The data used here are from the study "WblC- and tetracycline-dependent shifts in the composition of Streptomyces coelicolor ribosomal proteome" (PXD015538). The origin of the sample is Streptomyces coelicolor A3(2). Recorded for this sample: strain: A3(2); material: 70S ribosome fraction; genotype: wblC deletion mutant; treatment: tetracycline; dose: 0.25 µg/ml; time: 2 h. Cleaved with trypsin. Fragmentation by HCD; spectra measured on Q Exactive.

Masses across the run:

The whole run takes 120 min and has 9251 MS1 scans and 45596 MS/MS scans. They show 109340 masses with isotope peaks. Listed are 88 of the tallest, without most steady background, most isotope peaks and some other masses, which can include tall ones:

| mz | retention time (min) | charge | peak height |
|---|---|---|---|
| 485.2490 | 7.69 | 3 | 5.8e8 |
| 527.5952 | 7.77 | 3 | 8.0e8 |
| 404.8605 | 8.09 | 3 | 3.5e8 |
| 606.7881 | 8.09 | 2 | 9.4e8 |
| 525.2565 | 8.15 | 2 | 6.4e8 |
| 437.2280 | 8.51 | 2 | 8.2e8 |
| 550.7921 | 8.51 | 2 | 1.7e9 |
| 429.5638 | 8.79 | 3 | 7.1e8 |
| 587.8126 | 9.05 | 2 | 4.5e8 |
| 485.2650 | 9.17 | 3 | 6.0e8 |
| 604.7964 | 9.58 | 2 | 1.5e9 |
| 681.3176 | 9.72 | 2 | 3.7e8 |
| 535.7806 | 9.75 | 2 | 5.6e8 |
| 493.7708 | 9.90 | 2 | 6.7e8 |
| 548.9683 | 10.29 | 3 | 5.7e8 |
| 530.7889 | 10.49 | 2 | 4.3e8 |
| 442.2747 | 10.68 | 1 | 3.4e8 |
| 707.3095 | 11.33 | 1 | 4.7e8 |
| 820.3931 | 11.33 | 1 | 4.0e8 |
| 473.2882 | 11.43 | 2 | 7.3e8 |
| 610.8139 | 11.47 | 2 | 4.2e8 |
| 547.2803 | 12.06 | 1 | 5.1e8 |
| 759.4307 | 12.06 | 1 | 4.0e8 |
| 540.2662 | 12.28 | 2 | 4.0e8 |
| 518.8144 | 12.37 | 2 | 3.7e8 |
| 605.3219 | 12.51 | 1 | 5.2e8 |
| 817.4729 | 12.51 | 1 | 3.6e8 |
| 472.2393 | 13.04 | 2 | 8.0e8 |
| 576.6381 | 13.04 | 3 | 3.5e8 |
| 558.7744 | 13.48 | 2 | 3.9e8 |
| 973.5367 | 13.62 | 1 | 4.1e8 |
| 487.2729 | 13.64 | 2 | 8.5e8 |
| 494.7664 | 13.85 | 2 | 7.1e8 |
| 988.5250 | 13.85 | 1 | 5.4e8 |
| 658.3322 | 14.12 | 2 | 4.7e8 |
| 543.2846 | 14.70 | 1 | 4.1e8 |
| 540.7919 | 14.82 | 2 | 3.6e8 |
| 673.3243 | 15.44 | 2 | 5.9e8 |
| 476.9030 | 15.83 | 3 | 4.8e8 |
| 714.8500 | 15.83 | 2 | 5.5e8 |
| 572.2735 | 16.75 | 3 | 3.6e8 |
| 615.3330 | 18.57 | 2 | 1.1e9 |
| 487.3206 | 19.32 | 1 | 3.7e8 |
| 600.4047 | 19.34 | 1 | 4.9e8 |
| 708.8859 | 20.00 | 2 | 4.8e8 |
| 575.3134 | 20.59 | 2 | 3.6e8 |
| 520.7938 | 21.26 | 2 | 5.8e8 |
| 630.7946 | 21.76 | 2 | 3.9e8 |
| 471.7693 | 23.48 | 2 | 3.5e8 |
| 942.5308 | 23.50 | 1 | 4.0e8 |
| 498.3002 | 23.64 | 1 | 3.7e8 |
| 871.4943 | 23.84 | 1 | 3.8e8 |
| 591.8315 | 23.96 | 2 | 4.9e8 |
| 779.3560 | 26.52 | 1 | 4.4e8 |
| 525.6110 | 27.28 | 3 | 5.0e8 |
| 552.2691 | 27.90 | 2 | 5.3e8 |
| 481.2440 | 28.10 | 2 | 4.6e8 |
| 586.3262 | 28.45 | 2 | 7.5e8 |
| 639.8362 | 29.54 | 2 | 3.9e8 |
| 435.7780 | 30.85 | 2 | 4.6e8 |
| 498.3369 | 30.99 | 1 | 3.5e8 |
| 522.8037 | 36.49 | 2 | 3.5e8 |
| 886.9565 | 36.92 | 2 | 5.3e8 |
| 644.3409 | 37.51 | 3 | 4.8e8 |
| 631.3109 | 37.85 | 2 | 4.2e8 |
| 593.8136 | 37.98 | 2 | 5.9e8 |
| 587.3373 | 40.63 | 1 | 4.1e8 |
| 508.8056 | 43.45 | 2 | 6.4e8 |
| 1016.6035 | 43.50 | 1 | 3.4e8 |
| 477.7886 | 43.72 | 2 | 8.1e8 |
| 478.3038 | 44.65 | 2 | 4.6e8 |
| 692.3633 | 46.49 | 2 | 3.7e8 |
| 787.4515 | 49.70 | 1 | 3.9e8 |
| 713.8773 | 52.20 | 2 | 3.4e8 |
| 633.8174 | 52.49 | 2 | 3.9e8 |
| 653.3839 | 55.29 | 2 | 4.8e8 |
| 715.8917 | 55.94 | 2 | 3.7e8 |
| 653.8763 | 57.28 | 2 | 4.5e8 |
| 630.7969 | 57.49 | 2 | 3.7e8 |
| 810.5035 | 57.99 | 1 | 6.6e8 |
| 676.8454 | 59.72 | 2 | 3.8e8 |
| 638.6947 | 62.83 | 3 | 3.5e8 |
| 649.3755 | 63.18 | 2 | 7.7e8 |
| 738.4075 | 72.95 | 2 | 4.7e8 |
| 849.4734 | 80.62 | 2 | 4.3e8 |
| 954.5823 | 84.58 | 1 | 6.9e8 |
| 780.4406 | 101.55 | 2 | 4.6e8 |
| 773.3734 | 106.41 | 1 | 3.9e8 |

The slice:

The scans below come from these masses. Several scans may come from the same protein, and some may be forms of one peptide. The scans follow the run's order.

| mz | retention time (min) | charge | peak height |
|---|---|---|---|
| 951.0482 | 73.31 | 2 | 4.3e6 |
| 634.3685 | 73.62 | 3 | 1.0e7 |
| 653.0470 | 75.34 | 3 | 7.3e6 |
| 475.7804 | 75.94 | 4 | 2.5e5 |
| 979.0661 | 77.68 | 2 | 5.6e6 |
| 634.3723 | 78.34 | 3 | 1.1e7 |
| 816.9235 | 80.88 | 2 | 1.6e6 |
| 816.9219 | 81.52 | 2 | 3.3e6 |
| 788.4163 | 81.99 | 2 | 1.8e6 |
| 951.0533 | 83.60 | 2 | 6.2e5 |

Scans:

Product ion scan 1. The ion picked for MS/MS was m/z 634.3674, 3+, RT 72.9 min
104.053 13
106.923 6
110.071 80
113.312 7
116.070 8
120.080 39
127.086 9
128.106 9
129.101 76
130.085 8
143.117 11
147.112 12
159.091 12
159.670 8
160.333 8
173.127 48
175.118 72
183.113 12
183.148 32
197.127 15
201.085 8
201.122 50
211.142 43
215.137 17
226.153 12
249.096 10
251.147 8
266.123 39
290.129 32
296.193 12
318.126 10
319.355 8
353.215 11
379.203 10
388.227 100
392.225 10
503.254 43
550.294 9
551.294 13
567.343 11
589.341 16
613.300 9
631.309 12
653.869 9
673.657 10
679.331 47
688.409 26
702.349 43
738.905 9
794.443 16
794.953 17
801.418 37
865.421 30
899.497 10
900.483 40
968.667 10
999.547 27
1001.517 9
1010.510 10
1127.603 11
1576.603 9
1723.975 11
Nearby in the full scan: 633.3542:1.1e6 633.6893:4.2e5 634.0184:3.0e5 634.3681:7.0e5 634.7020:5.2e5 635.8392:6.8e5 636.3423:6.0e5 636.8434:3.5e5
Potential peptides:
1) ISIPLIHQVVVAQN[Deamidated]AAAR [firm, 99%]
Peaks accounted for: 110.071 Imm-H; 173.127 a2; 175.118 y1; 183.113 b2-H2O; 183.148 int IP-CO; 201.122 b2; 211.142 int IP; 251.147 int IH; 266.123 int HQ; 296.193 b3-H2O; 379.203 int IHQ; 388.227 y4; 503.254 y5; 589.341 int PLIHQ; 631.309 y6; 688.409 int PLIHQV; 702.349 y7; 794.443 y15^2+; 801.418 y8; 900.483 y9; 999.547 y10; 1127.603 y11

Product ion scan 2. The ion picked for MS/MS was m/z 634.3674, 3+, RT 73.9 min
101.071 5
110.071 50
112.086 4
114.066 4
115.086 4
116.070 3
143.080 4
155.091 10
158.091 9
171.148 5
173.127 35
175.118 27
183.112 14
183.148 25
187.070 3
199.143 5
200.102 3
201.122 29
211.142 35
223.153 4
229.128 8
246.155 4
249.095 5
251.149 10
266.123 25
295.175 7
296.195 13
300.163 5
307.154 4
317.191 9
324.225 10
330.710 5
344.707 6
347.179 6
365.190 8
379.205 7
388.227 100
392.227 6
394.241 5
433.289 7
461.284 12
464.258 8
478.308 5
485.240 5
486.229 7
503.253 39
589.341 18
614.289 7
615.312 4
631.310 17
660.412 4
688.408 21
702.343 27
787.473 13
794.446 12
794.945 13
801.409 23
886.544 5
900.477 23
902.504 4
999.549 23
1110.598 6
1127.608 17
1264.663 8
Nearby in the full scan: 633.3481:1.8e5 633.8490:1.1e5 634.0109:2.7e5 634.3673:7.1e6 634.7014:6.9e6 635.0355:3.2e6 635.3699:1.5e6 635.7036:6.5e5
Same precursor as scan 1. Shared peaks include scan 1's y5, y6, y7, y8, y9, y10, y11 and y15^2+.
Potential peptides:
1) ISIPLIHQVVVAQN[Deamidated]AAAR [firm, 99%]
Peaks accounted for: 101.071 Imm-Q; 110.071 Imm-H; 112.086 Imm-R-NH3; 115.086 int AA-CO; 143.080 int AA; 158.091 y1-NH3; 171.148 int VV-CO; 173.127 a2; 175.118 y1; 183.112 b2-H2O; 183.148 int IP-CO; 187.070 int N[Deamidated]A; 199.143 int VV; 200.102 int AQ; 201.122 b2; 211.142 int IP; 223.153 int IH-CO; 229.128 y2-NH3; 246.155 y2; 251.149 int IH; 266.123 int HQ; 296.195 b3-H2O; 300.163 y3-NH3; 317.191 y3; 324.225 int IPL; 365.190 int HQV; 379.205 int IHQ; 388.227 y4; 461.284 int PLIH; 464.258 int HQVV; 486.229 y5-NH3; 503.253 y5; 589.341 int PLIHQ; 614.289 y6-NH3; 631.310 y6; 688.408 int PLIHQV; 702.343 y7; 794.446 y15^2+; 794.945 y15^2+ iso1; 801.409 y8; 900.477 y9; 999.549 y10; 1127.608 y11; 1264.663 y12

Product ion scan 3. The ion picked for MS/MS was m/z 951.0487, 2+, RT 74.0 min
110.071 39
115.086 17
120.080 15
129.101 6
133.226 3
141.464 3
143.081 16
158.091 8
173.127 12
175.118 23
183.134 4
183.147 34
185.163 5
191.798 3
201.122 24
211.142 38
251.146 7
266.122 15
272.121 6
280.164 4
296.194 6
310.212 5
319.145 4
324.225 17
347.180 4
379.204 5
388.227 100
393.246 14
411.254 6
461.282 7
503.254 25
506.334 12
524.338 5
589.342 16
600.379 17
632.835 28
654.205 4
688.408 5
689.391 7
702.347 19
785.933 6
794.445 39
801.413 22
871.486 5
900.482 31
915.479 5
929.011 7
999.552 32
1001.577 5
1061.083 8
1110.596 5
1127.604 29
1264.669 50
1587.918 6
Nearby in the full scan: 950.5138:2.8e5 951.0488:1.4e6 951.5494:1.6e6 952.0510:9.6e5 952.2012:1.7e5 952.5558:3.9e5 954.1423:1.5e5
The same neutral mass as scan 1, in a different charge state. Recurring here: scan 1's y4, y5, y7, y8, y9, y10, y11 and y15^2+.
Potential peptides:
1) ISIPLIHQVVVAQN[Deamidated]AAAR [firm, 99%]
Peaks accounted for: 110.071 Imm-H; 115.086 int AA-CO; 143.081 int AA; 158.091 y1-NH3; 173.127 a2; 175.118 y1; 183.147 int IP-CO; 201.122 b2; 211.142 int IP; 251.146 int IH; 266.122 int HQ; 296.194 b3-H2O; 324.225 int IPL; 379.204 int IHQ; 388.227 y4; 393.246 b4-H2O; 411.254 b4; 461.282 int PLIH; 503.254 y5; 506.334 b5-H2O; 524.338 b5; 589.342 int PLIHQ; 600.379 b11^2+; 632.835 y12^2+; 688.408 int PLIHQV; 702.347 y7; 785.933 y15-NH3^2+; 794.445 y15^2+; 801.413 y8; 900.482 y9; 999.552 y10; 1127.604 y11; 1264.669 y12

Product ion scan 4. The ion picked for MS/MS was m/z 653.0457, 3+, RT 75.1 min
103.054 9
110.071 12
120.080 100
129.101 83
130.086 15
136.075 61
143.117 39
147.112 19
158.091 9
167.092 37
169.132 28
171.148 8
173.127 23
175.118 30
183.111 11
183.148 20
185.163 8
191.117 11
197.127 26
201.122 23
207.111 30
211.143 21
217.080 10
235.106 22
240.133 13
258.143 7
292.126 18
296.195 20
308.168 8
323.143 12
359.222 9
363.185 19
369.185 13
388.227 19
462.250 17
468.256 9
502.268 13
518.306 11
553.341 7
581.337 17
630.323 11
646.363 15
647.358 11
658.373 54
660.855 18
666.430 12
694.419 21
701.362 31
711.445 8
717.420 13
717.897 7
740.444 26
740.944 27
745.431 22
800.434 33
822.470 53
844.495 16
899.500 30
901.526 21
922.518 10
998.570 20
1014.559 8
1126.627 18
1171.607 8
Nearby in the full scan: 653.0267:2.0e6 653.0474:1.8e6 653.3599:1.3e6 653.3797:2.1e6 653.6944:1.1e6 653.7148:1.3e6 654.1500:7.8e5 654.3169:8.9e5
Against scan 3, this peptide measures about 56.03 Da heavier. Recurring here: scan 3's b2, y1 and y4. Moved by the same mass, divided by the ion's charge: that scan's y12^2+ to 660.855, y15^2+ to 822.470.
Potential peptides:
1) ISIPLIH[Carbamidomethyl]QVVVAQNAAAR [fair, 75%]
Peaks accounted for: 110.071 Imm-H; 158.091 y1-NH3; 173.127 a2; 175.118 y1; 183.111 b2-H2O; 201.122 b2; 296.195 b3-H2O; 388.227 y4; 502.268 y5; 518.306 int PLIH[Carbamidomethyl]; 630.323 y6; 646.363 int PLIH[Carbamidomethyl]Q; 647.358 p-NH3^3+; 660.855 y12^2+; 701.362 y7; 745.431 int PLIH[Carbamidomethyl]QV; 800.434 y8; 822.470 y15^2+; 899.500 y9; 922.518 y17^2+; 998.570 y10; 1126.627 y11

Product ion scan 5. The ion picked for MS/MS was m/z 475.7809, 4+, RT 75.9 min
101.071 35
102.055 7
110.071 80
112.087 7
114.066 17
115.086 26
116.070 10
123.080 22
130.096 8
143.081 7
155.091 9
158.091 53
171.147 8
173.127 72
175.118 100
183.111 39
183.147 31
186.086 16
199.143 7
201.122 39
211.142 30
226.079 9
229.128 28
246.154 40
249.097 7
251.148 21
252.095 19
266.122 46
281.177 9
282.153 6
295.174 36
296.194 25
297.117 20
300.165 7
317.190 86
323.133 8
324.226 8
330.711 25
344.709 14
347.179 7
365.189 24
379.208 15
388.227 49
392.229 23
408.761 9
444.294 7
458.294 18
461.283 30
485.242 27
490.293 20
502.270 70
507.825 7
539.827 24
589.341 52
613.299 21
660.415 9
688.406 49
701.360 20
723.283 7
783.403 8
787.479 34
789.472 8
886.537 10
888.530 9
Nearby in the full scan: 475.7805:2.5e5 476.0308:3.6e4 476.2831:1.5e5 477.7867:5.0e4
Against scan 1, the neutral mass is about 0.99 Da lighter. Recurring here: scan 1's b2, y1 and y4. Shifted by that mass: that scan's y5 to 502.270, y7 to 701.360.
Potential peptides:
1) ISIPLIHQVVVAQNAAAR [good, 90%]
Peaks accounted for: 101.071 Imm-Q; 110.071 Imm-H; 112.087 Imm-R-NH3; 115.086 int AA-CO; 143.081 int AA; 158.091 y1-NH3; 171.147 int VV-CO; 173.127 a2; 175.118 y1; 183.111 b2-H2O; 183.147 int IP-CO; 186.086 int NA; 199.143 int VV; 201.122 b2; 211.142 int IP; 229.128 y2-NH3; 246.154 y2; 251.148 int IH; 266.122 int HQ; 296.194 b3-H2O; 300.165 y3-NH3; 317.190 y3; 324.226 int IPL; 365.189 int HQV; 379.208 int IHQ; 388.227 y4; 461.283 int PLIH; 485.242 y5-NH3; 502.270 y5; 589.341 int PLIHQ; 613.299 y6-NH3; 688.406 int PLIHQV; 701.360 y7; 783.403 y8-NH3

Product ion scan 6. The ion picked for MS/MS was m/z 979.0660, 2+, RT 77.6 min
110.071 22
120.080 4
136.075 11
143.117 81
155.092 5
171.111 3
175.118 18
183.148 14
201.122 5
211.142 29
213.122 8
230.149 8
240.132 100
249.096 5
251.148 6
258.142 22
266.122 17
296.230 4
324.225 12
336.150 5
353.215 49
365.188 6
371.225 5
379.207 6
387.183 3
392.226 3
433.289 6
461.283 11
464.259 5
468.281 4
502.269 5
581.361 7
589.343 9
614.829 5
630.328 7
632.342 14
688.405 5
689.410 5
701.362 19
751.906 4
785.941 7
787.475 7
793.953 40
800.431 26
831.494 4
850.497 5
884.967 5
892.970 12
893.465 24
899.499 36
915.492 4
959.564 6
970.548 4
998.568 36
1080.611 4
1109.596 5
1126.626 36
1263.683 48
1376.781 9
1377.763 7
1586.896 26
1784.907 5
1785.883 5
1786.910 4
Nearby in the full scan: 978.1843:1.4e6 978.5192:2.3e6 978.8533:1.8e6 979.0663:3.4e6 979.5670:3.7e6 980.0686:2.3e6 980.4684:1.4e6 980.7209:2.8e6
Compared with scan 5, the neutral mass is about 57.02 Da heavier. Recurring here: that scan's y1, y5 and y7. Shifted by that mass: that scan's b2 to 258.142.
Potential peptides:
1) [Carbamidomethyl]-ISIPLIHQVVVAQNAAAR [fair, 80%]
Peaks accounted for: 110.071 Imm-H; 143.117 a1; 171.111 b1; 175.118 y1; 183.148 int IP-CO; 201.122 int SI; 211.142 int IP; 230.149 a2; 240.132 b2-H2O; 251.148 int IH; 258.142 b2; 266.122 int HQ; 324.225 int IPL; 353.215 b3-H2O; 365.188 int HQV; 371.225 b3; 379.207 int IHQ; 461.283 int PLIH; 464.259 int HQVV; 468.281 b4; 502.269 y5; 581.361 b5; 589.343 int PLIHQ; 630.328 y6; 632.342 y12^2+; 688.405 int PLIHQV; 701.362 y7; 793.953 y15^2+; 800.431 y8; 831.494 b7; 850.497 y16^2+; 899.499 y9; 959.564 b8; 970.548 p-NH3^2+; 998.568 y10; 1109.596 y11-NH3; 1126.626 y11; 1263.683 y12; 1376.781 y13; 1586.896 y15

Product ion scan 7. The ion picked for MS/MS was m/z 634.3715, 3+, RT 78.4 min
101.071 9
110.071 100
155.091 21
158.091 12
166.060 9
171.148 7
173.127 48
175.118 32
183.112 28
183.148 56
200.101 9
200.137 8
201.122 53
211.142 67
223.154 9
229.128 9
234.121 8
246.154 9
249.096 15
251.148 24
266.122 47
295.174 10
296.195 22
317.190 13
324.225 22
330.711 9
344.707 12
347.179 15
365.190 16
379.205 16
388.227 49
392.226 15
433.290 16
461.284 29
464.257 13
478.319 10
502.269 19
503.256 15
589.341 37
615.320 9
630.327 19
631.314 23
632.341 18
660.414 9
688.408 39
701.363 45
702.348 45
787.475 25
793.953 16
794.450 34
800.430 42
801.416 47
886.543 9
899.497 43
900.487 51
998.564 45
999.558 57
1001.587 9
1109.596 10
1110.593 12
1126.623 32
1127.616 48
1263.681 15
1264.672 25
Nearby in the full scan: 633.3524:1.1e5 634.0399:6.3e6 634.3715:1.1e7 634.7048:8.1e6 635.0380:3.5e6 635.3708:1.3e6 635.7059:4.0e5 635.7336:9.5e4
Potential peptides:
1) ISIPLIHQVVVAQNAAAR at M+1 [good, 90%]
Peaks accounted for: 101.071 Imm-Q; 110.071 Imm-H; 158.091 y1-NH3; 173.127 a2; 175.118 y1; 183.112 b2-H2O; 183.148 int IP-CO; 200.101 int AQ; 201.122 b2; 211.142 int IP; 223.154 int IH-CO; 229.128 y2-NH3; 246.154 y2; 251.148 int IH; 266.122 int HQ; 296.195 b3-H2O; 317.190 y3; 324.225 int IPL; 365.190 int HQV; 379.205 int IHQ; 388.227 y4; 461.284 int PLIH; 464.257 int HQVV; 502.269 y5; 589.341 int PLIHQ; 630.327 y6; 632.341 y12^2+; 688.408 int PLIHQV; 701.363 y7; 793.953 y15^2+; 794.450 y15^2+ iso1; 800.430 y8; 899.497 y9; 998.564 y10; 1109.596 y11-NH3; 1110.593 y11-NH3 iso1; 1126.623 y11; 1263.681 y12

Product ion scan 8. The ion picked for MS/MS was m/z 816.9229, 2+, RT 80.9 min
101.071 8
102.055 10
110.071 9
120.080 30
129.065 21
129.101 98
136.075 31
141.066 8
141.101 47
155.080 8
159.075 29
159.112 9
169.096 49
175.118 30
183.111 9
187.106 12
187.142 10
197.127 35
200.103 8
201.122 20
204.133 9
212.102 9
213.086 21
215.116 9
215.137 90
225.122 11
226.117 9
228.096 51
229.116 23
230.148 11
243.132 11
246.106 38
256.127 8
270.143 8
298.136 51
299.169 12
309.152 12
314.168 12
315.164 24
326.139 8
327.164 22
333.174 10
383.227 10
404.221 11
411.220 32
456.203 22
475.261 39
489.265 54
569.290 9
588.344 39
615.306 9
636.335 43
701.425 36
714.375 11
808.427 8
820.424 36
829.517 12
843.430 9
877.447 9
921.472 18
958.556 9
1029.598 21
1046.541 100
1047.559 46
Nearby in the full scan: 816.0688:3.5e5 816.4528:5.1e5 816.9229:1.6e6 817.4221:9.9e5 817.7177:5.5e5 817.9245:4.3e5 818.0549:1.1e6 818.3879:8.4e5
Potential peptides:
1) TGSVELPAEIFGVEK[Carbamidomethyl] [tentative, 55%]
2) TGSVELPAEIFGVE[Carbamidomethyl]K [speculative, 20%]
The fragments leave the site open.
Peaks accounted for (first sequence): 102.055 Imm-E; 120.080 Imm-F; 141.066 b2-H2O; 159.075 b2; 187.106 y1-NH3; 204.133 y1; 228.096 b3-H2O; 246.106 b3; 298.136 int PAE; 314.168 int AEI; 315.164 y2-H2O; 327.164 b4-H2O; 333.174 y2; 411.220 int ELPA; 456.203 b5-H2O; 489.265 y4; 569.290 b6-H2O; 615.306 int PAEIFG; 636.335 y5; 1046.541 y9

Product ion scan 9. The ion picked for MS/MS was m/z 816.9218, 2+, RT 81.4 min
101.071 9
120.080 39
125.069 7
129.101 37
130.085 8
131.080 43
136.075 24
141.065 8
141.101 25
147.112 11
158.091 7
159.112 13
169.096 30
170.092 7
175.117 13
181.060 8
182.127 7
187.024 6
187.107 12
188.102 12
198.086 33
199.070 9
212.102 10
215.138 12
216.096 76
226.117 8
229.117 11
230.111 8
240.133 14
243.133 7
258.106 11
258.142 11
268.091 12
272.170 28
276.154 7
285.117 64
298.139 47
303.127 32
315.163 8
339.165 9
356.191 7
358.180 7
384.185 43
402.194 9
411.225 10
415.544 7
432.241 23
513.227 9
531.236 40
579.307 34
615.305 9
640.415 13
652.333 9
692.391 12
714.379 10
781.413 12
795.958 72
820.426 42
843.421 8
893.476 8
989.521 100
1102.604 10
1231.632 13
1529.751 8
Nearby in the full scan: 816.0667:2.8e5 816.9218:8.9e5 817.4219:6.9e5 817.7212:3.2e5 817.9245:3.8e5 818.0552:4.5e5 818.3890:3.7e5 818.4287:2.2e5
Potential peptides:
1) [Carbamidomethyl]-TGSVELPAEIFGVEK [fair, 70%]
Peaks accounted for: 120.080 Imm-F; 129.101 y1-H2O; 130.085 y1-NH3; 131.080 a1; 141.101 int PA-CO; 147.112 y1; 159.112 int SV-CO; 169.096 int PA; 187.107 int SV; 188.102 a2; 198.086 b2-H2O; 215.138 int EL-CO; 216.096 b2; 229.117 int VE; 243.133 int EL; 258.142 y2-H2O; 276.154 y2; 285.117 b3-H2O; 298.139 int PAE; 303.127 b3; 384.185 b4-H2O; 402.194 b4; 411.225 y7^2+; 432.241 y4; 513.227 b5-H2O; 531.236 b5; 579.307 y5; 615.305 int PAEIFG; 692.391 y6; 989.521 y9; 1102.604 y10

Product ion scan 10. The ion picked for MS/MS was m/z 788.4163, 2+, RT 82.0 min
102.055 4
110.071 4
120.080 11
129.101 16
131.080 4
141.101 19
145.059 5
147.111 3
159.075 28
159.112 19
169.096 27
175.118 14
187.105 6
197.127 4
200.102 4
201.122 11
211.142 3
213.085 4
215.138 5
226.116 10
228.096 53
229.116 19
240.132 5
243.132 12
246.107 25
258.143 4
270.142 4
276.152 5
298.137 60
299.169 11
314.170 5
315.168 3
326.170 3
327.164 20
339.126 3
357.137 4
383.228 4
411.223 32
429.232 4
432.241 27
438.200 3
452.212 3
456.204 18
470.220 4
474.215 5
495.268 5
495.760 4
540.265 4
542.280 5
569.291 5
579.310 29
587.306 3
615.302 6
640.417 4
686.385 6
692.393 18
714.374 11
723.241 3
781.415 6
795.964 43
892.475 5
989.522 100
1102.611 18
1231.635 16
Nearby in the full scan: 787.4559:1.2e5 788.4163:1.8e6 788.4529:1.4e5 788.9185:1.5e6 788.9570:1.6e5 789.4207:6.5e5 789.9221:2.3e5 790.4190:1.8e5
Potential peptides:
1) TGSVELPAEIFGVEK [firm, 99%]
Peaks accounted for: 102.055 Imm-E; 120.080 Imm-F; 129.101 y1-H2O; 131.080 a2; 141.101 int PA-CO; 145.059 int GS; 147.111 y1; 159.075 b2; 159.112 int SV-CO; 169.096 int PA; 187.105 int SV; 201.122 int VE-CO; 211.142 int LP; 215.138 int EL-CO; 228.096 b3-H2O; 229.116 int VE; 243.132 int EL; 246.107 b3; 258.143 y2-H2O; 276.152 y2; 298.137 int PAE; 314.170 int AEI; 327.164 b4-H2O; 411.223 y7^2+; 429.232 int SVEL; 432.241 y4; 456.204 b5-H2O; 474.215 b5; 495.268 y9^2+; 569.291 b6-H2O; 579.310 y5; 587.306 b6; 692.393 y6; 892.475 y8; 989.522 y9; 1102.611 y10; 1231.635 y11

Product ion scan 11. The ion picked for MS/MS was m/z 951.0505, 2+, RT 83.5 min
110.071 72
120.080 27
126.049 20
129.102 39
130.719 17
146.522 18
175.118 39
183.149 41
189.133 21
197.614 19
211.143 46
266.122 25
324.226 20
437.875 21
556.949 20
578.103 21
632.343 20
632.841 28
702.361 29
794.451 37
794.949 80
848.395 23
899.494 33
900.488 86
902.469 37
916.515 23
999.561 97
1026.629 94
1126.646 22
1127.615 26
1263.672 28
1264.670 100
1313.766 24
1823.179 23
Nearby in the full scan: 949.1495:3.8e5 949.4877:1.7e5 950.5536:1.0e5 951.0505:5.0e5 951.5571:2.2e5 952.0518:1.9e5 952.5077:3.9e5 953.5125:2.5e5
Potential peptides:
1) ISIPLIHQVVVAQ[Deamidated]NAAAR [tentative, 45%]
2) ISIPLIHQVVVAQN[Deamidated]AAAR [tentative, 40%]
The fragments leave the site open.
Peaks accounted for (first sequence): 110.071 Imm-H; 175.118 y1; 183.149 int IP-CO; 211.143 int IP; 324.226 int IPL; 632.841 y12^2+; 702.361 y7; 794.451 y15^2+; 900.488 y9; 999.561 y10; 1127.615 y11; 1264.670 y12

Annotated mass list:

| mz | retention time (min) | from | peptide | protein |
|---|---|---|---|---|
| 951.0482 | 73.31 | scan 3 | ISIPLIHQVVVAQN[Deamidated]AAAR | rplD |
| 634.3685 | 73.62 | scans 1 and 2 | ISIPLIHQVVVAQN[Deamidated]AAAR | rplD |
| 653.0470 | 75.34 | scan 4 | ISIPLIH[Carbamidomethyl]QVVVAQNAAAR (uncertain) | rplD, if the peptide is right |
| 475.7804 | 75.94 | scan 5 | ISIPLIHQVVVAQNAAAR | rplD |
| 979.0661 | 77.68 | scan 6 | [Carbamidomethyl]-ISIPLIHQVVVAQNAAAR (uncertain) | rplD, if the peptide is right |
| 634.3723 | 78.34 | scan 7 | ISIPLIHQVVVAQNAAAR at M+1 | rplD |
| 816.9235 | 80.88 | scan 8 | TGSVELPAEIFGVEK[Carbamidomethyl] (uncertain) | rplD, if the peptide is right |
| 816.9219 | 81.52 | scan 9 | [Carbamidomethyl]-TGSVELPAEIFGVEK (uncertain) | rplD, if the peptide is right |
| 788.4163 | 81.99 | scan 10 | TGSVELPAEIFGVEK | rplD |
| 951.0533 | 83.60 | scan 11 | ISIPLIHQVVVAQ[Deamidated]NAAAR (site uncertain) | rplD |

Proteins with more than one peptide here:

- Scans 1, 2, 3, 5, 7, 10 and 11: 2 peptides of Large ribosomal subunit protein uL4 (rplD, Q9L0D9). These scans cover residues 14-46 of its 219 residues. Scans 4, 6, 8 and 9 may belong here too.